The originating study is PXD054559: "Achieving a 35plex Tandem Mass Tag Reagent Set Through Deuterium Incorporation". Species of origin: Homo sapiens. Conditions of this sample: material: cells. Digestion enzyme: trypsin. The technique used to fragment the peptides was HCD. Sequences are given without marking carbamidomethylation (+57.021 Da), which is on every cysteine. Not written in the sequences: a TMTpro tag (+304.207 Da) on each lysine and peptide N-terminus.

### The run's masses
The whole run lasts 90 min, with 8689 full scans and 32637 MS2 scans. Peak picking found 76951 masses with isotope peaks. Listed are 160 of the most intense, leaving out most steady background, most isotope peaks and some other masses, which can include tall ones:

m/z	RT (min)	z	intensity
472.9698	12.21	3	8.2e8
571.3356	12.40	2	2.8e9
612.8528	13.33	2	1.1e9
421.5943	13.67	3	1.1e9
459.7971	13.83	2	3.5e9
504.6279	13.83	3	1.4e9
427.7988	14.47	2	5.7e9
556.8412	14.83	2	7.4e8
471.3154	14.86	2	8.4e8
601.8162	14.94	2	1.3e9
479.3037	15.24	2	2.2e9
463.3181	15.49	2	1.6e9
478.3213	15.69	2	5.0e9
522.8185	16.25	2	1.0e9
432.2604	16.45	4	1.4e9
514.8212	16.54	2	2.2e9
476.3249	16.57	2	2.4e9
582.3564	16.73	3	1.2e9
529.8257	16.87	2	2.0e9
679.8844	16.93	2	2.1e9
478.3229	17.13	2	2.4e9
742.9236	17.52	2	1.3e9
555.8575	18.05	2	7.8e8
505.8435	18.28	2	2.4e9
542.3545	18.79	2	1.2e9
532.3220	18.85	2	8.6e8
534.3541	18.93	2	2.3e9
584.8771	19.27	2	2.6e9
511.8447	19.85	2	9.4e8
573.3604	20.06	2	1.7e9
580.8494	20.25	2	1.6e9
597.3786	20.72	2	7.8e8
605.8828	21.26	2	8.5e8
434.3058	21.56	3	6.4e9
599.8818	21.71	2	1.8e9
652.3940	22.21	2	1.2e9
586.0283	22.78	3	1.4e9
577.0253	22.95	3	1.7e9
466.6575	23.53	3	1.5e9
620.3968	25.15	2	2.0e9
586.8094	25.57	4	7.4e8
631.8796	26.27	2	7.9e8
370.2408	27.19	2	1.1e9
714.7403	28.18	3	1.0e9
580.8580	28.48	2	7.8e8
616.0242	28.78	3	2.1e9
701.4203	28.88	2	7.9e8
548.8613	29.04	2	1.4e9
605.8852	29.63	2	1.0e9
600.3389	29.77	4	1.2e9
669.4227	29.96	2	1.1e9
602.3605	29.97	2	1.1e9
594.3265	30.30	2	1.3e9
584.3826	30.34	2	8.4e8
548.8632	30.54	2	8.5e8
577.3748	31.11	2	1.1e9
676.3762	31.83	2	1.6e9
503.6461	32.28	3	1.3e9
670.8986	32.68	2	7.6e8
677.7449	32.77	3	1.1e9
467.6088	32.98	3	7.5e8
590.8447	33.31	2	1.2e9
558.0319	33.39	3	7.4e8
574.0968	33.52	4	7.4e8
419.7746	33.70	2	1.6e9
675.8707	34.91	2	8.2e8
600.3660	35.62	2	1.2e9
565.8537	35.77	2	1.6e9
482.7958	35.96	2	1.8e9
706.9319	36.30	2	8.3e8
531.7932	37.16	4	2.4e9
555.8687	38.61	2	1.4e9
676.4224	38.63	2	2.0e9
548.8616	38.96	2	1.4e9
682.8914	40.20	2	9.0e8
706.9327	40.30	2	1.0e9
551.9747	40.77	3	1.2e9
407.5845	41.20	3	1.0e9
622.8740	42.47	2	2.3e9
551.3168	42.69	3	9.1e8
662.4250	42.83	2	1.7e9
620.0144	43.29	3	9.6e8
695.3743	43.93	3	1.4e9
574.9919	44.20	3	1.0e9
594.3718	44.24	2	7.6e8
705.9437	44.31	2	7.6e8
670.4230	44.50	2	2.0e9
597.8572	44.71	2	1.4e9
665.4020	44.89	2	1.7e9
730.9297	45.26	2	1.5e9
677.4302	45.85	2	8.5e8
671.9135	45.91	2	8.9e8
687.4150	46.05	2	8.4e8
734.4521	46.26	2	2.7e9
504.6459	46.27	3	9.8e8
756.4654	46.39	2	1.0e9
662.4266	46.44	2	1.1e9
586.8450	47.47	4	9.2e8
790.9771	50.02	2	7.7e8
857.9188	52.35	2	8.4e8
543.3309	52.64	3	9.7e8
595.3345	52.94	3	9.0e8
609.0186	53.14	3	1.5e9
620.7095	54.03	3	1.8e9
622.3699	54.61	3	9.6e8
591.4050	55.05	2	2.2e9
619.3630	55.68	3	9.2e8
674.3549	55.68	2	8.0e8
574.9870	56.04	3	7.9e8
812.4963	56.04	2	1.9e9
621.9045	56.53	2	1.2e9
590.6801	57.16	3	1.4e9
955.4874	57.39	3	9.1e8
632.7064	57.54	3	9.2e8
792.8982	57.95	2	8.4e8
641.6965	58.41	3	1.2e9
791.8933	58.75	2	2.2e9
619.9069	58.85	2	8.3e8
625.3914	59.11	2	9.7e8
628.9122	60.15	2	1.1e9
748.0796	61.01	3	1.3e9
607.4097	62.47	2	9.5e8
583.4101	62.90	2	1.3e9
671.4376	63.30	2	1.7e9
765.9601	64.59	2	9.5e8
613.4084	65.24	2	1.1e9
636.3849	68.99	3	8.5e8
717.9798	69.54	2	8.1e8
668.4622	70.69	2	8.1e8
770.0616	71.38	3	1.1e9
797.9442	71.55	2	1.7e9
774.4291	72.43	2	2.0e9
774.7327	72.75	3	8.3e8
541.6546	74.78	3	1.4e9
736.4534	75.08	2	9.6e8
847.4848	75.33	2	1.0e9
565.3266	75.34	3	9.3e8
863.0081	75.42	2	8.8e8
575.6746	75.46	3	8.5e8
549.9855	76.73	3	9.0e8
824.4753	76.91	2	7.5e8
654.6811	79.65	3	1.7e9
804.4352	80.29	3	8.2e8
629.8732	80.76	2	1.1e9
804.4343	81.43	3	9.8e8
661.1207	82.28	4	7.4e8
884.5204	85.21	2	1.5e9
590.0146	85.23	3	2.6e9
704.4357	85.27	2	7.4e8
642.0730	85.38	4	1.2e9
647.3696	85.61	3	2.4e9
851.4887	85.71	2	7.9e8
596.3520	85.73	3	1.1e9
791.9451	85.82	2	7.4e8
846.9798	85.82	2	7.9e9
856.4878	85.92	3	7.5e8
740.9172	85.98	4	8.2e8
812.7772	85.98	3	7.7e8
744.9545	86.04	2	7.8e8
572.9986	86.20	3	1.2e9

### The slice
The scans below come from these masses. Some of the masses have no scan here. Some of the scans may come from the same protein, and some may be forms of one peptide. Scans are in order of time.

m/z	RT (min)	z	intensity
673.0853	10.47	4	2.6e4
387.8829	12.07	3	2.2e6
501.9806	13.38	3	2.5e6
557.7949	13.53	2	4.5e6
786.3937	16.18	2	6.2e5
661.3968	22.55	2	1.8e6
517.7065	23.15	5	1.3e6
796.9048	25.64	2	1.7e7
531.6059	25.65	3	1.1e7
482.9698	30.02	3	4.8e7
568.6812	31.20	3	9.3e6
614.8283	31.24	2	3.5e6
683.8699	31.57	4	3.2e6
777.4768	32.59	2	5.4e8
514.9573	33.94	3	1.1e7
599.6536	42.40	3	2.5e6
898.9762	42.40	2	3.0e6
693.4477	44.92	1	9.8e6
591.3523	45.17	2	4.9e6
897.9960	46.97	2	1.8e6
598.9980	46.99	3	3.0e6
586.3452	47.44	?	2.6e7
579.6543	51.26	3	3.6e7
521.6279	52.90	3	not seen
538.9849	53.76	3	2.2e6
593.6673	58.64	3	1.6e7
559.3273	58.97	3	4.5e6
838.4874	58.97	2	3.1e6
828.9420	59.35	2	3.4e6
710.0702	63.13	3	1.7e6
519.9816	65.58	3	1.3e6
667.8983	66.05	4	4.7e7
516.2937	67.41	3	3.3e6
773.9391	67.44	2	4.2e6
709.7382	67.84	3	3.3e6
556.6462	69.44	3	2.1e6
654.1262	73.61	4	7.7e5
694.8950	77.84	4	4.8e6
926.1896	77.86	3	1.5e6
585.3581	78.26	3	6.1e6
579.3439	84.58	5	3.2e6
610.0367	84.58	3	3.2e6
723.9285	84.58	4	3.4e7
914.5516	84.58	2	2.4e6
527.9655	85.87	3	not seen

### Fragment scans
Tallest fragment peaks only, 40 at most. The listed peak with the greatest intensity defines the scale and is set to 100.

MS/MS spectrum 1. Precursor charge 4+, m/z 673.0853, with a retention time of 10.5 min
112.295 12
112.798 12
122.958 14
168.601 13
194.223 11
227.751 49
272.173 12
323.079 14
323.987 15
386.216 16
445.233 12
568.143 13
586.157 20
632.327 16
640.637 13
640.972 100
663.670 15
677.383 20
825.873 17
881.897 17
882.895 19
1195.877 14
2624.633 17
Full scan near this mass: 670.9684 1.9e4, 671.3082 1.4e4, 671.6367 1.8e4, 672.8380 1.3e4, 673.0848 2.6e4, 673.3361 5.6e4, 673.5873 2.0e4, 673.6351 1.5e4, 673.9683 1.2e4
Shortlist: no confident match

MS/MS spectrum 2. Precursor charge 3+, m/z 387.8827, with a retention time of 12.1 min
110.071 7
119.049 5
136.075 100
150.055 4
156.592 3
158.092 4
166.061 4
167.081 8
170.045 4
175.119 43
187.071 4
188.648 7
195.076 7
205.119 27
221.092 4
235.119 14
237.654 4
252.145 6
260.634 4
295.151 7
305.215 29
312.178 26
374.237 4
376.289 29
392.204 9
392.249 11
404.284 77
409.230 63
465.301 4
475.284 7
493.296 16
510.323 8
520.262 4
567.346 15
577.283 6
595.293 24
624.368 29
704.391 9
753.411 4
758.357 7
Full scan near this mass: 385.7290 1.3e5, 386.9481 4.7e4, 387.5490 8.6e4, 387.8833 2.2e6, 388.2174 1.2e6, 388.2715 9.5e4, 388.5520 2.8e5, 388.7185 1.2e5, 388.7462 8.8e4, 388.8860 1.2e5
Shortlist:
- VYGEPHR | high
From: Protein transport protein Sec24A (SEC24A, O95486)
Peak assignments: [(110.071, "H immonium"), (136.075, "Y immonium"), (156.592, "y_2++"), (158.092, "y_1-NH3"), (175.119, "y_1"), (187.071, "GE internal"), (205.119, "y_3++"), (221.092, "YG internal"), (235.119, "PH internal"), (260.634, "y_4-H2O++"), (295.151, "y_2-NH3"), (305.215, "tag ion"), (312.178, "y_2"), (376.289, "a_1"), (392.204, "y_3-NH3"), (404.284, "b_1"), (409.230, "y_3"), (520.262, "y_4-H2O"), (567.346, "b_2"), (577.283, "y_5-H2O"), (595.293, "y_5"), (624.368, "b_3"), (753.411, "b_4"), (758.357, "y_6")]

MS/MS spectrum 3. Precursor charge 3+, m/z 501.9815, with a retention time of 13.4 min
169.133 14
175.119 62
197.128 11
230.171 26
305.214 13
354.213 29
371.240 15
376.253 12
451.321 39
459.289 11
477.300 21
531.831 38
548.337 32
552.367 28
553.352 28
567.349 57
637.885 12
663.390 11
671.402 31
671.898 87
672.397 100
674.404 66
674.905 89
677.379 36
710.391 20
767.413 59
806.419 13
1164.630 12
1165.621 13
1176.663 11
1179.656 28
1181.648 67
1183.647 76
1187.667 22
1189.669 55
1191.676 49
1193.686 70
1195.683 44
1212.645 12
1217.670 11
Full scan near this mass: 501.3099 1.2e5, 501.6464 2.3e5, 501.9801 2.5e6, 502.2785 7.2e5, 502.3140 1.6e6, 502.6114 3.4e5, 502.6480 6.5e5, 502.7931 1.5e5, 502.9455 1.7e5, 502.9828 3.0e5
Shortlist:
- KGPGGGAPVR | high
From: WD and tetratricopeptide repeats protein 1 (WDTC1, Q8N5D0)
Peak assignments: [(175.119, "y_1"), (305.214, "tag ion"), (354.213, "y_3-NH3"), (371.240, "y_3"), (531.831, "b_6++"), (567.349, "b_7++"), (710.391, "y_8"), (767.413, "y_9")]

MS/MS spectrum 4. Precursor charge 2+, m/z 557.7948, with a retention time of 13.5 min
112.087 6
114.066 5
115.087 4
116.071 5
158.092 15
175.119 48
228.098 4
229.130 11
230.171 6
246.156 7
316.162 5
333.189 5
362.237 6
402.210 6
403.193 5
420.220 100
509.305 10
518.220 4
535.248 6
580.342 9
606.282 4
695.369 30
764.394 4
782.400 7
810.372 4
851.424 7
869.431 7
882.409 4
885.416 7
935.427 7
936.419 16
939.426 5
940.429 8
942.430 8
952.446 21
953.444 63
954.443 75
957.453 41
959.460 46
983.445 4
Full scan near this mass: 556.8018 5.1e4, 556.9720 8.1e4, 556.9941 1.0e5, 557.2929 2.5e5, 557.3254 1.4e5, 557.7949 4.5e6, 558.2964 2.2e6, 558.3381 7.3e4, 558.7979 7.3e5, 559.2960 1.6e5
Shortlist:
- GFADSSAR | high
From: Zinc finger protein 48 (ZNF48, Q96MX3)
Peak assignments: [(112.087, "R-NH3 immonium"), (158.092, "y_1-NH3"), (175.119, "y_1"), (229.130, "y_2-NH3"), (246.156, "y_2"), (316.162, "y_3-NH3"), (333.189, "y_3"), (362.237, "b_1"), (402.210, "y_4-H2O"), (403.193, "y_4-NH3"), (420.220, "y_4"), (509.305, "b_2"), (518.220, "y_5-NH3"), (535.248, "y_5"), (580.342, "b_3"), (606.282, "y_6"), (695.369, "b_4"), (764.394, "b_5-H2O"), (782.400, "b_5"), (851.424, "b_6-H2O"), (869.431, "b_6")]

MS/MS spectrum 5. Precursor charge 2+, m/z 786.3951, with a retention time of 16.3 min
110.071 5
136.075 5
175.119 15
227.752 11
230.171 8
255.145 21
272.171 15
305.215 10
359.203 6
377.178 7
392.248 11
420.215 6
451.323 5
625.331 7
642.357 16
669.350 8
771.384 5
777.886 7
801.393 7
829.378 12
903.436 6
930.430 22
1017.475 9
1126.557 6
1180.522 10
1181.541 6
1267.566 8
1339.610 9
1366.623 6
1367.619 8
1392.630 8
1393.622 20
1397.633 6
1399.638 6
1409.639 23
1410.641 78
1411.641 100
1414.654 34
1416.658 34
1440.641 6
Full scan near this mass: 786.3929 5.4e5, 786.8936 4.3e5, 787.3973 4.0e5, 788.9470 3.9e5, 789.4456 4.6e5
Shortlist:
- SYNCTPVSSPR | high
From: Regulatory-associated protein of mTOR (RPTOR, Q8N122)
Peak assignments: [(136.075, "Y immonium"), (175.119, "y_1"), (255.145, "y_2-NH3"), (272.171, "y_2"), (305.215, "tag ion"), (359.203, "y_3"), (392.248, "b_1"), (625.331, "y_6-NH3"), (642.357, "y_6"), (669.350, "b_3"), (777.886, "precursor-NH3++"), (801.393, "a_4"), (829.378, "b_4"), (903.436, "y_8"), (930.430, "b_5"), (1017.475, "y_9"), (1126.557, "b_7")]

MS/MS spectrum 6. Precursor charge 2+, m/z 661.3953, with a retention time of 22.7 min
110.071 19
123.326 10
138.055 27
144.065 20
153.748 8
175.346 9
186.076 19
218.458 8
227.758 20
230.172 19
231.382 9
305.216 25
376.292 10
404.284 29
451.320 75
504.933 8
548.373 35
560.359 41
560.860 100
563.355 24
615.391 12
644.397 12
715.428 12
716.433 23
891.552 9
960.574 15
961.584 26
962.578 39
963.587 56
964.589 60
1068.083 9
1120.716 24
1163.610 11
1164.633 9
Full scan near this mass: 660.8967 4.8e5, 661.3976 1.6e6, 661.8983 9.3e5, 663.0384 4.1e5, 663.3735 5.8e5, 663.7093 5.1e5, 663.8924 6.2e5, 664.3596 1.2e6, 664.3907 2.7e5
Shortlist: not identified

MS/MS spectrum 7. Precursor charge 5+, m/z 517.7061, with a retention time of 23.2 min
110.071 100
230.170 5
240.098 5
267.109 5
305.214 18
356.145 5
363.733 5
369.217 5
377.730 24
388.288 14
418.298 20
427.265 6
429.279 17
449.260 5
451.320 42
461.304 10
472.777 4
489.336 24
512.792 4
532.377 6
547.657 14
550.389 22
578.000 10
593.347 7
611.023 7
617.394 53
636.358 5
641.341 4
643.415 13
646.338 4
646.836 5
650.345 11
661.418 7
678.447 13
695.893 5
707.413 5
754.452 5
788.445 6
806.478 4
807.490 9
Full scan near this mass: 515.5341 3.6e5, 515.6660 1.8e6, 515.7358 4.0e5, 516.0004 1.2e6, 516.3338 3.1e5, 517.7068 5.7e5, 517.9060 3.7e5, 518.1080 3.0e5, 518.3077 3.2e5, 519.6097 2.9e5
Shortlist:
- LAQHVKPEEHEQVK | high
From: Uveal autoantigen with coiled-coil domains and ankyrin repeats (UACA, Q9BZF9)
Peak assignments: [(110.071, "H immonium"), (267.109, "EH internal"), (305.214, "tag ion"), (356.145, "PEE internal"), (369.217, "b_4-NH3++"), (377.730, "b_4++"), (418.298, "b_1"), (427.265, "b_5++"), (429.279, "b_6+++"), (451.320, "y_1"), (472.777, "y_5++"), (489.336, "b_2"), (532.377, "y_2-H2O"), (547.657, "b_9+++"), (550.389, "y_2"), (578.000, "y_9+++"), (593.347, "b_10+++"), (611.023, "y_10+++"), (617.394, "b_3"), (636.358, "b_11+++"), (641.341, "y_8-H2O++"), (643.415, "b_6++"), (650.345, "y_8++"), (661.418, "y_3-NH3"), (678.447, "y_3"), (754.452, "b_4"), (788.445, "KPEE internal"), (807.490, "y_4")]

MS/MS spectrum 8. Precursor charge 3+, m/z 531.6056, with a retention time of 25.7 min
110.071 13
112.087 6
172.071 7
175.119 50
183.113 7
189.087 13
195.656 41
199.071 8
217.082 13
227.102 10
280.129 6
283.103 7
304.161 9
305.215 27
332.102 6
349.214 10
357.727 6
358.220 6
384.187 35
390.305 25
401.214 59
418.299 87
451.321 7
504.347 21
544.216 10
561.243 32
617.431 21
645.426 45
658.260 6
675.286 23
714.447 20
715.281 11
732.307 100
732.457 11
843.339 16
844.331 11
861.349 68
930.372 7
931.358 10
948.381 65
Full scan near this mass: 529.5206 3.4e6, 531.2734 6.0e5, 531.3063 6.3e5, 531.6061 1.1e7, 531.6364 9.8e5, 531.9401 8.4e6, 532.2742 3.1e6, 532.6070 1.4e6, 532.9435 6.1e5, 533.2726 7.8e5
Shortlist:
- INISEGNCPER | high
From: Poly(rC)-binding protein 1 (PCBP1, Q15365) (or a close relative)
Peak assignments: [(112.087, "R-NH3 immonium"), (172.071, "GN internal"), (175.119, "y_1"), (189.087, "SE-CO internal"), (199.071, "SE-H2O internal"), (217.082, "SE internal"), (227.102, "PE internal"), (304.161, "y_2"), (305.215, "tag ion"), (332.102, "GNC internal"), (384.187, "y_3-NH3"), (390.305, "a_1"), (401.214, "y_3"), (418.299, "b_1"), (504.347, "a_2"), (544.216, "y_4-NH3"), (561.243, "y_4"), (617.431, "a_3"), (645.426, "b_3"), (658.260, "y_5-NH3"), (675.286, "y_5"), (714.447, "b_4-H2O"), (715.281, "y_6-NH3"), (732.307, "y_6"), (732.457, "b_4"), (843.339, "y_7-H2O"), (844.331, "y_7-NH3"), (861.349, "y_7"), (930.372, "y_8-H2O"), (931.358, "y_8-NH3"), (948.381, "y_8")]

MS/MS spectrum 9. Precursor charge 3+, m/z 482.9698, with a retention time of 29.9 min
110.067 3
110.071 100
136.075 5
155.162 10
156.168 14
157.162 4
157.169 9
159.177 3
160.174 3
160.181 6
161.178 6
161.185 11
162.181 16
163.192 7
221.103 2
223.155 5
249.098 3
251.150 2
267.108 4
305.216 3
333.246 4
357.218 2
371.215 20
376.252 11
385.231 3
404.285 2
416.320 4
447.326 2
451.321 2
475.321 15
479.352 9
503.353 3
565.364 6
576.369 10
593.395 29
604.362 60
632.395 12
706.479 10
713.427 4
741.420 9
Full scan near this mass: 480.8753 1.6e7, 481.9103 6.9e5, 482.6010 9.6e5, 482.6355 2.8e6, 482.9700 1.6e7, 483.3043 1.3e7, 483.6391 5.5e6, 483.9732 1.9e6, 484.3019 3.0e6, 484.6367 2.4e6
Shortlist:
- N[+0.9840]ALHLAAK | medium
From: Uveal autoantigen with coiled-coil domains and ankyrin repeats (UACA, Q9BZF9) (or a close relative), if the peptide is right
Peak assignments: [(110.071, "H immonium"), (223.155, "LH-CO internal"), (251.150, "LH internal"), (305.216, "tag ion"), (371.215, "b_4++"), (451.321, "y_1"), (576.369, "a_3"), (593.395, "y_3"), (604.362, "b_3"), (706.479, "y_4"), (713.427, "a_4"), (741.420, "b_4")]

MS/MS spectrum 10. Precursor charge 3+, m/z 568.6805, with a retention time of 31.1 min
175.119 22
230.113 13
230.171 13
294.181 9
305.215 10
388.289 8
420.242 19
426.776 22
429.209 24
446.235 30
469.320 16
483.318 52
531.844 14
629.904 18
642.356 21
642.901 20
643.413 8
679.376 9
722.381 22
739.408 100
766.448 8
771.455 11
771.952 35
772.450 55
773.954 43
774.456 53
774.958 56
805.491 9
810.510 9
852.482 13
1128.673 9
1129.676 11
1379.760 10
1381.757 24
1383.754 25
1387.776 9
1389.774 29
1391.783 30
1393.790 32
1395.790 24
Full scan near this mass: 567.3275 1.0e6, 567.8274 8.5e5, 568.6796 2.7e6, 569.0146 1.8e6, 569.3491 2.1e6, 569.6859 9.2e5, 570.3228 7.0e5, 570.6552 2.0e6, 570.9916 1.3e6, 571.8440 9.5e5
Shortlist:
- DKLPPVPSSR | high
From: E3 ubiquitin-protein ligase CBL (CBL, P22681)
Peak assignments: [(175.119, "y_1"), (294.181, "PPV internal"), (305.215, "tag ion"), (420.242, "b_1"), (426.776, "b_2++"), (429.209, "y_4-NH3"), (446.235, "y_4"), (483.318, "b_3++"), (531.844, "b_4++"), (629.904, "b_6++"), (642.356, "y_6"), (642.901, "y_9++"), (722.381, "y_7-NH3"), (739.408, "y_7"), (852.482, "y_8")]

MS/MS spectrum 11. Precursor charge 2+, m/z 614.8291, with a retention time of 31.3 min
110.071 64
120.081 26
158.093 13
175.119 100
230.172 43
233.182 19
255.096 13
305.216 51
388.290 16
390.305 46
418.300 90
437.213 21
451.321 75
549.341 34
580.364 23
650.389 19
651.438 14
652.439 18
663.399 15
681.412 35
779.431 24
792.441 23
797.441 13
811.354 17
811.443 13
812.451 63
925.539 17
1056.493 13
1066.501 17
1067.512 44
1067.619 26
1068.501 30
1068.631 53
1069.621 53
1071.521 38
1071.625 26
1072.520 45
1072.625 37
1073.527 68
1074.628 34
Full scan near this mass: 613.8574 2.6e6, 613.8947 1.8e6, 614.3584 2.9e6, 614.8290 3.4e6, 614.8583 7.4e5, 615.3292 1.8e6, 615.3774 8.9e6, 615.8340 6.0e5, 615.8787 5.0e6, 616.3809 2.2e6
Shortlist:
- ISASEFDR | fairly high
From: cGMP-specific 3',5'-cyclic phosphodiesterase (PDE5A, O76074)
Peak assignments: [(120.081, "F immonium"), (158.093, "y_1-NH3"), (175.119, "y_1"), (305.216, "tag ion"), (390.305, "a_1"), (418.300, "b_1"), (437.213, "y_3"), (663.399, "b_4"), (792.441, "b_5"), (811.354, "y_7")]

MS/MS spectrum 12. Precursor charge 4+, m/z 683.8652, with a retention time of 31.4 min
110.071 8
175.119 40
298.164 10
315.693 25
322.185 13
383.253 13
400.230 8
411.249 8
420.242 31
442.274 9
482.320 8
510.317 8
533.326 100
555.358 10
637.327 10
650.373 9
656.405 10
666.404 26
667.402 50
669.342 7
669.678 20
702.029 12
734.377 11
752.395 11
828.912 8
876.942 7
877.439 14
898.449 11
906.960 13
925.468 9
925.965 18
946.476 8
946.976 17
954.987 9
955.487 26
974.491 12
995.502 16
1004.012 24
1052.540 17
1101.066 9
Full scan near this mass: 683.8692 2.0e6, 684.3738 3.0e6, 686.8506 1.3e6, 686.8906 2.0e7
Shortlist:
- DLPPPPPPDRPYSVGAESRPQR | fairly high
From: E3 ubiquitin-protein ligase CBL (CBL, P22681)
Peak assignments: [(175.119, "y_1"), (322.185, "y_5++"), (400.230, "y_3"), (420.242, "b_1"), (533.326, "b_2"), (669.342, "y_18+++"), (946.476, "y_17-NH3++"), (946.976, "y_17-NH3++ isotope"), (954.987, "y_17++")]

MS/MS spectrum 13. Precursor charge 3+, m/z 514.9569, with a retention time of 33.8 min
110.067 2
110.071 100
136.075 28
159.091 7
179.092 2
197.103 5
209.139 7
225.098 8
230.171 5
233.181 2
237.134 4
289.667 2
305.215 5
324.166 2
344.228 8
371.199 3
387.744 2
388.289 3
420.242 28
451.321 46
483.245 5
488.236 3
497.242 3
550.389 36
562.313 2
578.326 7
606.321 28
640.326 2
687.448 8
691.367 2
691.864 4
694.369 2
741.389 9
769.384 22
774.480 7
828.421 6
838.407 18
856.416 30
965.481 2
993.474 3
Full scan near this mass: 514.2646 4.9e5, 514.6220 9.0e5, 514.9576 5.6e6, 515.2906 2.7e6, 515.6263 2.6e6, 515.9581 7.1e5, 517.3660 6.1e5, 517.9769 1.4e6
Shortlist:
- DWYSHVK | high
From: Zinc finger and BTB domain-containing protein 11 (ZBTB11, O95625)
Peak assignments: [(110.071, "H immonium"), (136.075, "Y immonium"), (159.091, "W immonium"), (197.103, "SH-CO internal"), (209.139, "HV-CO internal"), (225.098, "SH internal"), (237.134, "HV internal"), (305.215, "tag ion"), (324.166, "SHV internal"), (344.228, "y_3++"), (387.744, "y_4++"), (420.242, "b_1"), (451.321, "y_1"), (488.236, "b_5-H2O++"), (497.242, "b_5++"), (550.389, "y_2"), (562.313, "y_6++"), (578.326, "a_2"), (606.321, "b_2"), (687.448, "y_3"), (741.389, "a_3"), (769.384, "b_3"), (774.480, "y_4"), (828.421, "a_4"), (838.407, "b_4-H2O"), (856.416, "b_4"), (965.481, "a_5"), (993.474, "b_5")]

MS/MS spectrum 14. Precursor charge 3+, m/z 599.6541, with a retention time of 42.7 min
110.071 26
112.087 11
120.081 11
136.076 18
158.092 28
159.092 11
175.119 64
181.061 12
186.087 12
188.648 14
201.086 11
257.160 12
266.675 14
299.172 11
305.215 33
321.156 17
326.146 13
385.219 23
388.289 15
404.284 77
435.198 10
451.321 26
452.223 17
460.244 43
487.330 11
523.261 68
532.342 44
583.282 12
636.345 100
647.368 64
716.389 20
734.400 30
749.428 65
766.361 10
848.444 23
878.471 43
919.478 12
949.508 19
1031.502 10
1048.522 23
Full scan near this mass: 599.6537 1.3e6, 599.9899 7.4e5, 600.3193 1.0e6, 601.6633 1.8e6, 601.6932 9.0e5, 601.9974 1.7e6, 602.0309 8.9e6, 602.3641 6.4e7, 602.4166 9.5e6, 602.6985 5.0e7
Shortlist:
- VQDSNAEILANYR | high
From: Uveal autoantigen with coiled-coil domains and ankyrin repeats (UACA, Q9BZF9)
Peak assignments: [(112.087, "R-NH3 immonium"), (136.076, "Y immonium"), (158.092, "y_1-NH3"), (175.119, "y_1"), (186.087, "NA internal"), (201.086, "AE internal"), (299.172, "LAN internal"), (305.215, "tag ion"), (321.156, "y_2-NH3"), (404.284, "b_1"), (435.198, "y_3-NH3"), (452.223, "y_3"), (523.261, "y_4"), (532.342, "b_2"), (636.345, "y_5"), (647.368, "b_3"), (716.389, "b_4-H2O"), (734.400, "b_4"), (749.428, "y_6"), (848.444, "b_5"), (878.471, "y_7"), (919.478, "b_6"), (949.508, "y_8"), (1031.502, "b_7-NH3"), (1048.522, "b_7")]

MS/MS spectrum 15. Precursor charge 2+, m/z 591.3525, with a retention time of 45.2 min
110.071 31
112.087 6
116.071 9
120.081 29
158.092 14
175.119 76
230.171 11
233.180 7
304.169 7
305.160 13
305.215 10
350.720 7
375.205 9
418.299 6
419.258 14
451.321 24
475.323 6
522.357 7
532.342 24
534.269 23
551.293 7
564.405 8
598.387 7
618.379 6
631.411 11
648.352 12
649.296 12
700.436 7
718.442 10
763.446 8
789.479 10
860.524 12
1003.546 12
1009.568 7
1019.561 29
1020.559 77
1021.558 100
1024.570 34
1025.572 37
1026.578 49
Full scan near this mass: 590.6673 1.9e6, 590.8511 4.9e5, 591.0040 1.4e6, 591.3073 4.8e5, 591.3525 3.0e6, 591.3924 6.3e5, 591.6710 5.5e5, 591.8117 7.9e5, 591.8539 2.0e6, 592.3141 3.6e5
Shortlist:
- NLVSAAFR | high
From: Neutral amino acid transporter B(0) (SLC1A5, Q15758)
Peak assignments: [(112.087, "R-NH3 immonium"), (120.081, "F immonium"), (158.092, "y_1-NH3"), (175.119, "y_1"), (305.160, "y_2-NH3"), (305.215, "tag ion"), (419.258, "b_1"), (532.342, "b_2"), (534.269, "y_5-NH3"), (551.293, "y_5"), (631.411, "b_3"), (700.436, "b_4-H2O"), (718.442, "b_4"), (763.446, "y_7"), (789.479, "b_5"), (860.524, "b_6")]

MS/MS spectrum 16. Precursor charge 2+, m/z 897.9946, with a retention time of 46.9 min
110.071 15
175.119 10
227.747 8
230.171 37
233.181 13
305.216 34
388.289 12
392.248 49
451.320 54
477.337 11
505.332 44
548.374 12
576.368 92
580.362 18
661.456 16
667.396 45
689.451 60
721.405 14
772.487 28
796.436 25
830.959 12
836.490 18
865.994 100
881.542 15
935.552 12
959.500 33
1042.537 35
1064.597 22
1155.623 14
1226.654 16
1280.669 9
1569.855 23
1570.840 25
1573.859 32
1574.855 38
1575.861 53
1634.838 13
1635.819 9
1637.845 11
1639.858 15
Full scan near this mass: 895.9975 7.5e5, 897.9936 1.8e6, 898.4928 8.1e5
Shortlist:
- SLALM[+15.9949]YESEK | high
From: Synaptosomal-associated protein 29 (SNAP29, O95721)
Peak assignments: [(305.216, "tag ion"), (392.248, "b_1"), (451.320, "y_1"), (477.337, "a_2"), (505.332, "b_2"), (548.374, "a_3"), (576.368, "b_3"), (580.362, "y_2"), (661.456, "a_4"), (667.396, "y_3"), (689.451, "b_4"), (772.487, "b_5-CH4SO"), (796.436, "y_4"), (836.490, "b_5"), (865.994, "precursor-CH4SO++"), (935.552, "b_6-CH4SO"), (959.500, "y_5"), (1042.537, "y_6-CH4SO"), (1064.597, "b_7-CH4SO"), (1155.623, "y_7-CH4SO"), (1226.654, "y_8-CH4SO"), (1280.669, "b_9-CH4SO")]

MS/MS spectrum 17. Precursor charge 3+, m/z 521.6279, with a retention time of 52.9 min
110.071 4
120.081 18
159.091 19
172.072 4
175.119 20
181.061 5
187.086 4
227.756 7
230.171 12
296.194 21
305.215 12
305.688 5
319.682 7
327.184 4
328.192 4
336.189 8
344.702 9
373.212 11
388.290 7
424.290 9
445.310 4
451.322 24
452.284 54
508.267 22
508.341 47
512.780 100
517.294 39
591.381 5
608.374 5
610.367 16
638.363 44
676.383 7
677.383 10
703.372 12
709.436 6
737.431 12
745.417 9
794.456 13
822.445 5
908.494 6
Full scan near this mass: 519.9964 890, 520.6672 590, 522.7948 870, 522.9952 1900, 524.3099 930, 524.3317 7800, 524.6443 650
Shortlist:
- FWVGNM[+15.9949]GK | high
From: Peroxisomal acyl-coenzyme A oxidase 3 (ACOX3, O15254)
Peak assignments: [(120.081, "F immonium"), (159.091, "W immonium"), (172.072, "GN internal"), (296.194, "y_3-CH4SO++"), (305.215, "tag ion"), (319.682, "y_3-NH3++"), (328.192, "y_3++"), (424.290, "a_1"), (451.322, "y_1"), (452.284, "b_1"), (508.341, "y_2"), (591.381, "y_3-CH4SO"), (610.367, "a_2"), (638.363, "b_2"), (709.436, "a_3"), (737.431, "b_3"), (794.456, "b_4"), (908.494, "b_5")]

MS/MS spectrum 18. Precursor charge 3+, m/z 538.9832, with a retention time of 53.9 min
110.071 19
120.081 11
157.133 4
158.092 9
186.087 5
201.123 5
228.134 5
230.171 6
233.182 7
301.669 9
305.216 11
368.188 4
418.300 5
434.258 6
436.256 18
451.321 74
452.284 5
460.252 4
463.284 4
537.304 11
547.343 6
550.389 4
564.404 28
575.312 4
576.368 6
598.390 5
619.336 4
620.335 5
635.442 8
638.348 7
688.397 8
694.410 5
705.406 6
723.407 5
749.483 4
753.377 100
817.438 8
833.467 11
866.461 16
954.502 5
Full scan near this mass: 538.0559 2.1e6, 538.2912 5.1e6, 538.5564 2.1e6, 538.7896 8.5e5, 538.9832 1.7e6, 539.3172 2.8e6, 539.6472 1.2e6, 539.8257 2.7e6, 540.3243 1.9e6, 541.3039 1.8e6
Shortlist:
- MTTDINALK | high
From: TBC1 domain family member 30 (TBC1D30, Q9Y2I9)
Peak assignments: [(158.092, "NA-CO internal"), (186.087, "NA internal"), (228.134, "IN internal"), (305.216, "tag ion"), (436.256, "b_1"), (451.321, "y_1"), (537.304, "b_2"), (564.404, "y_2"), (620.335, "b_3-H2O"), (635.442, "y_3"), (638.348, "b_3"), (749.483, "y_4"), (753.377, "b_4"), (866.461, "b_5")]

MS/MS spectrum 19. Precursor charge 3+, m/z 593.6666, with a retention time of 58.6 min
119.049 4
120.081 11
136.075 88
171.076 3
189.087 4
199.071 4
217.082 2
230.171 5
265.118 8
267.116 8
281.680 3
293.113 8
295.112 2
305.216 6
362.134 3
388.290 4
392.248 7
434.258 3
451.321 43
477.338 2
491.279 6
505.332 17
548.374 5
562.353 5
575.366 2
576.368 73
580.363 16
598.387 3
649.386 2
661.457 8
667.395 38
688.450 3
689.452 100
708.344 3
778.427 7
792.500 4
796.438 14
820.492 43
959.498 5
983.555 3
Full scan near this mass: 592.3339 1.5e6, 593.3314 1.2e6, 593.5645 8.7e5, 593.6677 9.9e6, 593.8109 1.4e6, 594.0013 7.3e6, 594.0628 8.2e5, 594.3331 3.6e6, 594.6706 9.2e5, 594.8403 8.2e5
Relative to scan 16, this peptide measures about 16.00 Da lighter. Recurring here: that scan's b_2, b_3, b_4, y_1, y_2, y_3, y_4 and y_5. Shifted by that mass: that scan's b_5 to 820.492.
Shortlist:
- SLALMYESEK | high
From: Synaptosomal-associated protein 29 (SNAP29, O95721)
Peak assignments: [(136.075, "Y immonium"), (189.087, "ES-CO internal"), (199.071, "ES-H2O internal"), (217.082, "ES internal"), (265.118, "YE-CO internal"), (267.116, "MY-CO internal"), (281.680, "y_2-H2O++"), (293.113, "YE internal"), (295.112, "MY internal"), (305.216, "tag ion"), (392.248, "b_1"), (451.321, "y_1"), (477.338, "a_2"), (505.332, "b_2"), (548.374, "a_3"), (562.353, "y_2-H2O"), (576.368, "b_3"), (580.363, "y_2"), (649.386, "y_3-H2O"), (661.457, "a_4"), (667.395, "y_3"), (689.452, "b_4"), (778.427, "y_4-H2O"), (792.500, "a_5"), (796.438, "y_4"), (820.492, "b_5"), (959.498, "y_5"), (983.555, "b_6")]

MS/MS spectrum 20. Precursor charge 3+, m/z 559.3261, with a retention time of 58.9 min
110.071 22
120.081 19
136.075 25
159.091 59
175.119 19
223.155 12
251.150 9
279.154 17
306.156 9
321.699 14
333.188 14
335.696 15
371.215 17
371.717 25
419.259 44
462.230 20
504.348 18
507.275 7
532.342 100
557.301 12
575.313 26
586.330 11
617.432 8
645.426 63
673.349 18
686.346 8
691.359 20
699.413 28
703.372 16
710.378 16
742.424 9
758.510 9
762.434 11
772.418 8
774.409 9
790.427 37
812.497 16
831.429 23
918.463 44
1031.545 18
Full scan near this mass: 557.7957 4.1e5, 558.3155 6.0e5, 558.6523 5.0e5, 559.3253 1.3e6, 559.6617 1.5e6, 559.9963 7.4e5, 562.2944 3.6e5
Shortlist:
- NLLLSGAQLEASR | high
From: Sideroflexin-3 (SFXN3, Q9BWM7)
Peak assignments: [(175.119, "y_1"), (279.154, "y_5-H2O++"), (333.188, "y_3"), (419.259, "b_1"), (462.230, "y_4"), (504.348, "a_2"), (507.275, "y_10-H2O++"), (532.342, "b_2"), (557.301, "y_5-H2O"), (575.313, "y_5"), (617.432, "a_3"), (645.426, "b_3"), (686.346, "y_6-NH3"), (703.372, "y_6"), (758.510, "b_4"), (774.409, "y_7"), (831.429, "y_8"), (918.463, "y_9"), (1031.545, "y_10")]

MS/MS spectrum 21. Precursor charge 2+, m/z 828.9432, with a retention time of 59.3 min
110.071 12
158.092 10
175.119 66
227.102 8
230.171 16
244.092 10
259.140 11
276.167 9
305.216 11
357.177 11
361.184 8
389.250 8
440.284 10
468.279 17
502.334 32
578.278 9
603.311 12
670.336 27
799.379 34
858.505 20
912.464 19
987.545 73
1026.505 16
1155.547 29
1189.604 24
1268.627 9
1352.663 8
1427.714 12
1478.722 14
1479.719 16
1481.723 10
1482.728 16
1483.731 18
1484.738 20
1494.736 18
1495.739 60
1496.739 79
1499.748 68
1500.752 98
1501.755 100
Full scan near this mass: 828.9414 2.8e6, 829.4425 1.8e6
Shortlist:
- YSDELNEIITR | high
From: Serine/threonine-protein kinase Nek2 (NEK2, P51955)
Peak assignments: [(158.092, "y_1-NH3"), (175.119, "y_1"), (259.140, "y_2-NH3"), (276.167, "y_2"), (305.216, "tag ion"), (357.177, "ELN internal"), (389.250, "y_3"), (440.284, "a_1"), (468.279, "b_1"), (502.334, "y_4"), (670.336, "b_3"), (799.379, "b_4"), (858.505, "y_7"), (912.464, "b_5"), (987.545, "y_8"), (1026.505, "b_6"), (1155.547, "b_7"), (1189.604, "y_10"), (1268.627, "b_8")]

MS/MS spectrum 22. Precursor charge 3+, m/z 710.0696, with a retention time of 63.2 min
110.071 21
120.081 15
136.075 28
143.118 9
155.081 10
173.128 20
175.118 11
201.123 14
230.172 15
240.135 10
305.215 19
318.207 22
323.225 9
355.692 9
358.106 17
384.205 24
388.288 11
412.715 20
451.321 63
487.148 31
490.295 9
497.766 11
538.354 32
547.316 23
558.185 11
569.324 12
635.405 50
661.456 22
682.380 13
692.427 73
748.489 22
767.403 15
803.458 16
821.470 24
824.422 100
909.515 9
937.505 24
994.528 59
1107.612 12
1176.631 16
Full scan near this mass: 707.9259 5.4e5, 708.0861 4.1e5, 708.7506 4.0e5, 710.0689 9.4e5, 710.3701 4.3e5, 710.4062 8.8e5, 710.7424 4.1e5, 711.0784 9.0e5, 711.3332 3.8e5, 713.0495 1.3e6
Shortlist:
- NAGYGGLGLSIEGPSK | high
From: Filamin-C (FLNC, Q14315)
Peak assignments: [(136.075, "Y immonium"), (155.081, "GP internal"), (173.128, "LS-CO internal"), (201.123, "LS internal"), (305.215, "tag ion"), (318.207, "y_3++"), (451.321, "y_1"), (490.295, "b_2"), (538.354, "y_2"), (547.316, "b_3"), (635.405, "y_3"), (692.427, "y_4"), (767.403, "b_5"), (803.458, "y_5-H2O"), (821.470, "y_5"), (824.422, "b_6"), (909.515, "a_7"), (937.505, "b_7"), (994.528, "b_8"), (1107.612, "b_9"), (1176.631, "b_10-H2O")]

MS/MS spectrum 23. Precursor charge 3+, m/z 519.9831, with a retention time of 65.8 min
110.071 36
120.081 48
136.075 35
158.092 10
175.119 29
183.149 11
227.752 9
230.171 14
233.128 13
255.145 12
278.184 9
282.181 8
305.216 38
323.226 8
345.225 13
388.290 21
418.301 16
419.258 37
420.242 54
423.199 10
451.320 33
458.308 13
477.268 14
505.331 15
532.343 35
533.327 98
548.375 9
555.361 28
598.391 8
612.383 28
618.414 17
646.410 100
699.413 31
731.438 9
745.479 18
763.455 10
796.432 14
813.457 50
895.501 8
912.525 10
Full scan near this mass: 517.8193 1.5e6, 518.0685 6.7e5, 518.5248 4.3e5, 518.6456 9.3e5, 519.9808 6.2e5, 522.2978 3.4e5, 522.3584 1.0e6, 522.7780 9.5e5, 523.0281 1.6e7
Shortlist:
- DLLVNSGPLAVR | high
From: Kinesin-like protein KIF18A (KIF18A, Q8NI77)
Peak assignments: [(158.092, "y_1-NH3"), (175.119, "y_1"), (278.184, "y_5++"), (282.181, "PLA internal"), (305.216, "tag ion"), (345.225, "y_3"), (420.242, "b_1"), (458.308, "y_4"), (505.331, "a_2"), (533.327, "b_2"), (555.361, "y_5"), (612.383, "y_6"), (618.414, "a_3"), (646.410, "b_3"), (699.413, "y_7"), (745.479, "b_4"), (796.432, "y_8-NH3"), (813.457, "y_8"), (895.501, "y_9-NH3"), (912.525, "y_9")]

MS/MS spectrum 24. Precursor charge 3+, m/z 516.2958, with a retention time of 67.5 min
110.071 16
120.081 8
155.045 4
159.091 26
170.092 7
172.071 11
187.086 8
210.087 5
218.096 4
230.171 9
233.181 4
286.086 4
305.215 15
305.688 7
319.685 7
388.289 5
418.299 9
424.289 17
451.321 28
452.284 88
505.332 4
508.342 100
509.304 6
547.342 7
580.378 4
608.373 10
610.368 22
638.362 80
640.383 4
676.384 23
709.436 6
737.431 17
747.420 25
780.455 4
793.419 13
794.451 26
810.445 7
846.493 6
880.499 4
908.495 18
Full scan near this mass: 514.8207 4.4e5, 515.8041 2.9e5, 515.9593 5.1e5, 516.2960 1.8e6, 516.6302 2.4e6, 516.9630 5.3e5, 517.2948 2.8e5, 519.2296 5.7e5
Against scan 17, this peptide measures about 16.00 Da lighter. The peaks in common include that scan's b_1, b_2, b_3, b_4, b_5, y_1 and y_2.
Shortlist:
- FWVGNMGK | high
From: Peroxisomal acyl-coenzyme A oxidase 3 (ACOX3, O15254)
Peak assignments: [(120.081, "F immonium"), (159.091, "W immonium"), (172.071, "GN internal"), (305.215, "tag ion"), (424.289, "a_1"), (451.321, "y_1"), (452.284, "b_1"), (508.342, "y_2"), (610.368, "a_2"), (638.362, "b_2"), (709.436, "a_3"), (737.431, "b_3"), (793.419, "y_5-NH3"), (794.451, "b_4"), (810.445, "y_5"), (880.499, "a_5"), (908.495, "b_5")]

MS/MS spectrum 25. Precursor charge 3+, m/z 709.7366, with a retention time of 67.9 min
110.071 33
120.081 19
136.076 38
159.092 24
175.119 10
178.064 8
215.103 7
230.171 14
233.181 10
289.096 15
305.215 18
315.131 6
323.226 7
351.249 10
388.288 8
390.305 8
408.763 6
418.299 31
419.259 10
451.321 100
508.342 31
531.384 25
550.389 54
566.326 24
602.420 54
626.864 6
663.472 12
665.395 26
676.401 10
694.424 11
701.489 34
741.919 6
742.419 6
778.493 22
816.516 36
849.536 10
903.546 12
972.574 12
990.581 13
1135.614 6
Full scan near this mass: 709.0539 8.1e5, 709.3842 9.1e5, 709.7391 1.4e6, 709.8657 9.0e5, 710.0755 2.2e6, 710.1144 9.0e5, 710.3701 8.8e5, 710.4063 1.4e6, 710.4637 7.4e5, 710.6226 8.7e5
Shortlist:
- ILAVDSSCQADLVK | high
From: Regulatory-associated protein of mTOR (RPTOR, Q8N122)
Peak assignments: [(215.103, "VD internal"), (289.096, "CQ internal"), (305.215, "tag ion"), (315.131, "QAD internal"), (390.305, "a_1"), (418.299, "b_1"), (451.321, "y_1"), (531.384, "b_2"), (550.389, "y_2"), (602.420, "b_3"), (663.472, "y_3"), (701.489, "b_4"), (778.493, "y_4"), (816.516, "b_5"), (849.536, "y_5"), (903.546, "b_6"), (972.574, "b_7-H2O"), (990.581, "b_7")]

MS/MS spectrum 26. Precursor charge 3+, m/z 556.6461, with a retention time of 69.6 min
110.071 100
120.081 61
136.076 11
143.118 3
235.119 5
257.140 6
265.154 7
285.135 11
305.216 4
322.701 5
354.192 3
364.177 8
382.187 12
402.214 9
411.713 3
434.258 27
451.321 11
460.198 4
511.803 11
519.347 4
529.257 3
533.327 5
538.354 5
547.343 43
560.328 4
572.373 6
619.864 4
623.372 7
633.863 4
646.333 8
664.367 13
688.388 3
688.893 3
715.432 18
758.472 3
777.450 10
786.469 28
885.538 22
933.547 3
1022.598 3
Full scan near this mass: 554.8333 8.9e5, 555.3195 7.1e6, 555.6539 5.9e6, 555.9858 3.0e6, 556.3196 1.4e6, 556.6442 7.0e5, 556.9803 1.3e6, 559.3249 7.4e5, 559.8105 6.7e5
Shortlist:
- ELPAAVHPFHFV | high
From: Zinc finger BED domain-containing protein 2 (ZBED2, Q9BTP6)
Peak assignments: [(110.071, "H immonium"), (120.081, "F immonium"), (235.119, "HP internal"), (257.140, "FH-CO internal"), (265.154, "y_2"), (285.135, "FH internal"), (305.216, "tag ion"), (382.187, "HPF internal"), (402.214, "y_3"), (434.258, "b_1"), (511.803, "b_7++"), (519.347, "a_2"), (529.257, "PFHF internal"), (547.343, "b_2"), (560.328, "b_8++"), (633.863, "b_9++"), (646.333, "y_5"), (715.432, "b_4"), (758.472, "a_5"), (786.469, "b_5"), (885.538, "b_6"), (1022.598, "b_7")]

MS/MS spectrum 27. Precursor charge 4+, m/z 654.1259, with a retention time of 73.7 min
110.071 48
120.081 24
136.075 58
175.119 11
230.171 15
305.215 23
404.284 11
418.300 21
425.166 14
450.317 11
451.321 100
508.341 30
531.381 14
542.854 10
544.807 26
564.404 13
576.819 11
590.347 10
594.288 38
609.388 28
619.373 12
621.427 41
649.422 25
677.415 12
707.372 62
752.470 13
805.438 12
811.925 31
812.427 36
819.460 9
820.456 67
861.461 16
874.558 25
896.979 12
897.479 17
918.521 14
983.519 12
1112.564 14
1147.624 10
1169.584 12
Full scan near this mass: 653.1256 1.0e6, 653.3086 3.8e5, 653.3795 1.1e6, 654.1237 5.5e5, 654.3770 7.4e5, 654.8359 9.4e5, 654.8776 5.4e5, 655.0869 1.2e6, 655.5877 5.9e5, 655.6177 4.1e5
Shortlist:
- VSAQDLPHIENGGVAVLTGK | high
From: Apoptosis-inducing factor 1, mitochondrial (AIFM1, O95831)
Peak assignments: [(110.071, "H immonium"), (305.215, "tag ion"), (404.284, "b_1"), (451.321, "y_1"), (508.341, "y_2"), (576.819, "b_8++"), (609.388, "y_3"), (805.438, "b_5"), (811.925, "b_13++"), (812.427, "b_13++ isotope"), (861.461, "b_14++"), (896.979, "b_15++"), (897.479, "b_15++ isotope"), (918.521, "b_6")]

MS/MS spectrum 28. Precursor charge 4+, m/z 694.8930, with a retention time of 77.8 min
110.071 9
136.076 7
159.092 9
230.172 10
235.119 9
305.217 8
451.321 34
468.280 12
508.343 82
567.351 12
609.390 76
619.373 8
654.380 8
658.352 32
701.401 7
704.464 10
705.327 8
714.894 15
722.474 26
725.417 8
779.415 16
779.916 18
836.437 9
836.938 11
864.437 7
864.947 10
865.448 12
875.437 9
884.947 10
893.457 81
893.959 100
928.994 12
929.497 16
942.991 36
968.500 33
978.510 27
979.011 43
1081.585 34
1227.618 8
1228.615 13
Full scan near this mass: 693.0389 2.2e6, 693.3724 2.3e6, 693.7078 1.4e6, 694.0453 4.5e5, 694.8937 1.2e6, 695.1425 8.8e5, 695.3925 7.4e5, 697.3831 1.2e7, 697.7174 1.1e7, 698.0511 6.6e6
Relative to scan 27, the neutral mass is about 163.07 Da heavier. Shared peaks include scan 27's y_1, y_2 and y_3. Moved by the same mass, divided by the ion's charge: scan 27's b_1 to 567.351 (b_2 here), b_5 to 968.500 (b_6 here), b_6 to 1081.585 (b_7 here), b_8++ to 658.352 (b_9++ here), b_13++ to 893.457 (b_14++ here).
Shortlist:
- YVSAQDLPHIENGGVAVLTGK | high
From: Apoptosis-inducing factor 1, mitochondrial (AIFM1, O95831)
Peak assignments: [(110.071, "H immonium"), (136.076, "Y immonium"), (235.119, "PH internal"), (305.217, "tag ion"), (451.321, "y_1"), (468.280, "b_1"), (508.343, "y_2"), (567.351, "b_2"), (609.390, "y_3"), (654.380, "b_3"), (658.352, "b_9++"), (704.464, "y_4-H2O"), (714.894, "b_10++"), (722.474, "y_4"), (725.417, "b_4"), (779.415, "b_11++"), (779.916, "b_11++ isotope"), (836.437, "b_12++"), (836.938, "b_12++ isotope"), (864.947, "b_13++"), (865.448, "b_13++ isotope"), (884.947, "b_14-NH3++"), (893.457, "b_14++"), (893.959, "b_14++ isotope"), (942.991, "b_15++"), (968.500, "b_6"), (978.510, "b_16++"), (979.011, "b_16++ isotope"), (1081.585, "b_7")]

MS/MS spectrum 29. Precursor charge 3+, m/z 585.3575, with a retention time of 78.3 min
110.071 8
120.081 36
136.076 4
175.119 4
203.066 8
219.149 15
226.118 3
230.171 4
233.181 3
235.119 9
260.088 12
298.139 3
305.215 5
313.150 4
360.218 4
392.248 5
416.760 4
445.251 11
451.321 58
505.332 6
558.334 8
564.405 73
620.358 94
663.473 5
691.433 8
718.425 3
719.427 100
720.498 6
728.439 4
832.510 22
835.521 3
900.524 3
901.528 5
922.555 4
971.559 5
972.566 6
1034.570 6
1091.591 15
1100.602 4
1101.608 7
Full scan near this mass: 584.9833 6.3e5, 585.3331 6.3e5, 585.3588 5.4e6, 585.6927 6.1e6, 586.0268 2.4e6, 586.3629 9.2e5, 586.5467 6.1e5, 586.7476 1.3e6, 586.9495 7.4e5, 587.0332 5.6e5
Shortlist:
- SLDVLSDGVLK | high
From: Inhibitor of Bruton tyrosine kinase (IBTK, Q9P2D0)
Peak assignments: [(203.066, "SD internal"), (260.088, "SDG internal"), (305.215, "tag ion"), (392.248, "b_1"), (451.321, "y_1"), (505.332, "b_2"), (564.405, "y_2"), (620.358, "b_3"), (663.473, "y_3"), (691.433, "a_4"), (719.427, "b_4"), (720.498, "y_4"), (832.510, "b_5"), (835.521, "y_5"), (901.528, "b_6-H2O"), (922.555, "y_6"), (1034.570, "b_7"), (1091.591, "b_8")]

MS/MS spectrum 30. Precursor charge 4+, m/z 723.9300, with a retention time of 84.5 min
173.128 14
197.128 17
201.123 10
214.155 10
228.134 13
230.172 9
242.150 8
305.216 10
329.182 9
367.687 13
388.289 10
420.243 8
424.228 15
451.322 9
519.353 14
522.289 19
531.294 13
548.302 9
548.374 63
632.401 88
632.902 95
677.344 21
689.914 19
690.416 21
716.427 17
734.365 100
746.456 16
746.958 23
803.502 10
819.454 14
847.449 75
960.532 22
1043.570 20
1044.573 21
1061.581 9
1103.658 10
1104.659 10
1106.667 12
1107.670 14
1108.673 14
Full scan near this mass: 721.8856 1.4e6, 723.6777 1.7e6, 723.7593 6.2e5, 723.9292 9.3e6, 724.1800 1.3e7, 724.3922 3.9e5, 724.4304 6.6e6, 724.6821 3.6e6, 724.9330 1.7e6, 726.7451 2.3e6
Shortlist:
- DAGEGLLTVQILDPEGKPK | high
From: Filamin-C (FLNC, Q14315)
Peak assignments: [(173.128, "TV-CO internal"), (201.123, "TV internal"), (214.155, "QI-CO internal"), (228.134, "VQ internal"), (242.150, "QI internal"), (305.216, "tag ion"), (329.182, "TVQ internal"), (420.243, "b_1"), (451.322, "y_1"), (519.353, "y_4++"), (548.302, "b_3"), (548.374, "y_2"), (632.401, "y_6++"), (632.902, "y_6++ isotope"), (677.344, "b_4"), (689.914, "y_7++"), (690.416, "y_7++ isotope"), (716.427, "PEGK internal"), (734.365, "b_5"), (746.456, "y_8++"), (746.958, "y_8++ isotope"), (819.454, "a_6"), (847.449, "b_6"), (960.532, "b_7"), (1043.570, "b_8-H2O"), (1044.573, "b_8-H2O isotope"), (1061.581, "b_8"), (1108.673, "y_15++")]

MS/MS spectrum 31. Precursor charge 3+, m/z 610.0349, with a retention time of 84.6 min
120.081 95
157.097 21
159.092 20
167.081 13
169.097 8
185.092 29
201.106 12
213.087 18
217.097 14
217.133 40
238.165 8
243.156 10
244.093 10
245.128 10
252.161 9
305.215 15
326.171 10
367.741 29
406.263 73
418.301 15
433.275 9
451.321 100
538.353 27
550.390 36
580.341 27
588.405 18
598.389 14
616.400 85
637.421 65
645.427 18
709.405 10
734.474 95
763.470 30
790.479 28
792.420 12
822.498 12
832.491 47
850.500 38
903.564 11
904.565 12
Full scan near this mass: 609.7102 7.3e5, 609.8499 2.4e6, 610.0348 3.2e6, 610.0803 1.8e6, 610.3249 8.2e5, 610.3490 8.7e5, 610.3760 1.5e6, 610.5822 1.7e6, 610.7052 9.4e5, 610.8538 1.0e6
Shortlist:
- TPIFSPFPSVK | high
From: TBC1 domain family member 30 (TBC1D30, Q9Y2I9)
Peak assignments: [(120.081, "F immonium"), (157.097, "SP-CO internal"), (167.081, "SP-H2O internal"), (185.092, "SP internal"), (217.133, "PF-CO internal"), (245.128, "PF internal"), (305.215, "tag ion"), (367.741, "y_4++"), (406.263, "b_1"), (451.321, "y_1"), (550.390, "y_2"), (588.405, "a_3"), (598.389, "b_3-H2O"), (616.400, "b_3"), (637.421, "y_3"), (734.474, "y_4"), (763.470, "b_4"), (832.491, "b_5-H2O"), (850.500, "b_5")]

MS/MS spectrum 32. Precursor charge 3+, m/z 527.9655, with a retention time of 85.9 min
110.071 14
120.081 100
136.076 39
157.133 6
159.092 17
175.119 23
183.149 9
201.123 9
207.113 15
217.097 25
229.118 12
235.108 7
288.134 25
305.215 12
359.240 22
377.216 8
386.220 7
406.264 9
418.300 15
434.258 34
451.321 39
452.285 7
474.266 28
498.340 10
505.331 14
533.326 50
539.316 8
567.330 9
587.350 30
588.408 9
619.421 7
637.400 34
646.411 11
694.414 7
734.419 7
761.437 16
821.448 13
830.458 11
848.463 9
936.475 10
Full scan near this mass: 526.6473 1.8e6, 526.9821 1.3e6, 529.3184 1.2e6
Shortlist:
- EVLDSFLDLAR | high
From: Neutral amino acid transporter B(0) (SLC1A5, Q15758)
Peak assignments: [(120.081, "F immonium"), (175.119, "y_1"), (201.123, "LD-CO internal"), (207.113, "SF-CO internal"), (217.097, "SF-H2O internal"), (229.118, "LD internal"), (235.108, "SF internal"), (305.215, "tag ion"), (359.240, "y_3"), (406.264, "a_1"), (434.258, "b_1"), (474.266, "y_4"), (505.331, "a_2"), (533.326, "b_2"), (587.350, "y_5"), (646.411, "b_3"), (734.419, "y_6"), (761.437, "b_4"), (821.448, "y_7"), (830.458, "b_5-H2O"), (848.463, "b_5"), (936.475, "y_8")]

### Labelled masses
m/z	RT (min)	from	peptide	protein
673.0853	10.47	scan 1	unknown	-
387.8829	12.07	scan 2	VYGEPHR	SEC24A
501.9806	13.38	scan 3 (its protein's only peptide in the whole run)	KGPGGGAPVR	WDTC1 (rests on one peptide)
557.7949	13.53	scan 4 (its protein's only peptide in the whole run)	GFADSSAR	ZNF48 (rests on one peptide)
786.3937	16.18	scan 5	SYNCTPVSSPR	RPTOR
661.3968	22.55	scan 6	unknown	-
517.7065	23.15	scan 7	LAQHVKPEEHEQVK	UACA
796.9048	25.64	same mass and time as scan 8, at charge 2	INISEGNCPER	PCBP1 (or a close relative)
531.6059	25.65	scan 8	INISEGNCPER	PCBP1 (or a close relative)
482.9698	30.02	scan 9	N[+0.9840]ALHLAAK (uncertain)	UACA (or a close relative), if the peptide is right
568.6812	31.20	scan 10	DKLPPVPSSR	CBL
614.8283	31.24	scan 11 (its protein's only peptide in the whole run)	ISASEFDR	PDE5A (rests on one peptide)
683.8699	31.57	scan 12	DLPPPPPPDRPYSVGAESRPQR	CBL
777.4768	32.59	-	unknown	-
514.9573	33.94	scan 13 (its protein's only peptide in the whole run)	DWYSHVK	ZBTB11 (rests on one peptide)
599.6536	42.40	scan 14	VQDSNAEILANYR	UACA
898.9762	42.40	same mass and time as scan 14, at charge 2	VQDSNAEILANYR	UACA
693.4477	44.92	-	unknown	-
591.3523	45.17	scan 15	NLVSAAFR	SLC1A5
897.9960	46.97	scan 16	SLALM[+15.9949]YESEK	SNAP29
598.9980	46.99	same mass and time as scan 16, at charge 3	SLALM[+15.9949]YESEK	SNAP29
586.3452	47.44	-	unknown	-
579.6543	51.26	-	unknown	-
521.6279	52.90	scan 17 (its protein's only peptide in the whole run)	FWVGNM[+15.9949]GK	ACOX3 (rests on one peptide)
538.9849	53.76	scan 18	MTTDINALK	TBC1D30
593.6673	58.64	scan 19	SLALMYESEK	SNAP29
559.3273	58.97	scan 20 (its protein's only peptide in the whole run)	NLLLSGAQLEASR	SFXN3 (rests on one peptide)
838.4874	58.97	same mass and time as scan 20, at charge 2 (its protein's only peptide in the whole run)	NLLLSGAQLEASR	SFXN3 (rests on one peptide)
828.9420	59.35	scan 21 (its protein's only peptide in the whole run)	YSDELNEIITR	NEK2 (rests on one peptide)
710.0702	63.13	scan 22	NAGYGGLGLSIEGPSK	FLNC
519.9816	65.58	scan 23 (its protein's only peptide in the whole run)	DLLVNSGPLAVR	KIF18A (rests on one peptide)
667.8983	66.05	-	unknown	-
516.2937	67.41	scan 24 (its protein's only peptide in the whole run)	FWVGNMGK	ACOX3 (rests on one peptide)
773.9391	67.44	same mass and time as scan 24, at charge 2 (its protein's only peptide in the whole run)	FWVGNMGK	ACOX3 (rests on one peptide)
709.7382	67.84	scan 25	ILAVDSSCQADLVK	RPTOR
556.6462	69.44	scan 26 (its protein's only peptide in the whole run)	ELPAAVHPFHFV	ZBED2 (rests on one peptide)
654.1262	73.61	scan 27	VSAQDLPHIENGGVAVLTGK	AIFM1
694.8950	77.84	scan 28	YVSAQDLPHIENGGVAVLTGK	AIFM1
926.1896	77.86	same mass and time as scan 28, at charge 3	YVSAQDLPHIENGGVAVLTGK	AIFM1
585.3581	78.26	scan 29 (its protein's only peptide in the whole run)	SLDVLSDGVLK	IBTK (rests on one peptide)
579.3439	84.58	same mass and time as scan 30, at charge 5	DAGEGLLTVQILDPEGKPK	FLNC
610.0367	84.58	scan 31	TPIFSPFPSVK	TBC1D30
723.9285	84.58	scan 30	DAGEGLLTVQILDPEGKPK	FLNC
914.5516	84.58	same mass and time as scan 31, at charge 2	TPIFSPFPSVK	TBC1D30
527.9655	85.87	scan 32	EVLDSFLDLAR	SLC1A5

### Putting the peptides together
- Scans 5 and 25: 2 peptides of Regulatory-associated protein of mTOR (RPTOR, Q8N122). These scans cover residues 359-369 and 498-511 of its 1335 residues.
- Scans 7 and 14: 2 peptides of Uveal autoantigen with coiled-coil domains and ankyrin repeats (UACA, Q9BZF9). These scans cover residues 678-691 and 942-954 of its 1416 residues. Scan 9 may belong here too.
- Scans 10 and 12: 2 peptides of E3 ubiquitin-protein ligase CBL (CBL, P22681). These scans cover residues 541-562 and 576-585 of its 906 residues.
- Scans 15 and 32: 2 peptides of Neutral amino acid transporter B(0) (SLC1A5, Q15758). These scans cover residues 179-189 and 195-202 of its 541 residues.
- Scans 18 and 31: 2 peptides of TBC1 domain family member 30 (TBC1D30, Q9Y2I9). These scans cover residues 633-641 and 869-879 of its 924 residues.
- Scans 22 and 30: 2 peptides of Filamin-C (FLNC, Q14315). These scans cover residues 1568-1586 and 2068-2083 of its 2725 residues.
- Scans 27 and 28: 2 peptides of Apoptosis-inducing factor 1, mitochondrial (AIFM1, O95831). These scans cover residues 211-231 of its 613 residues.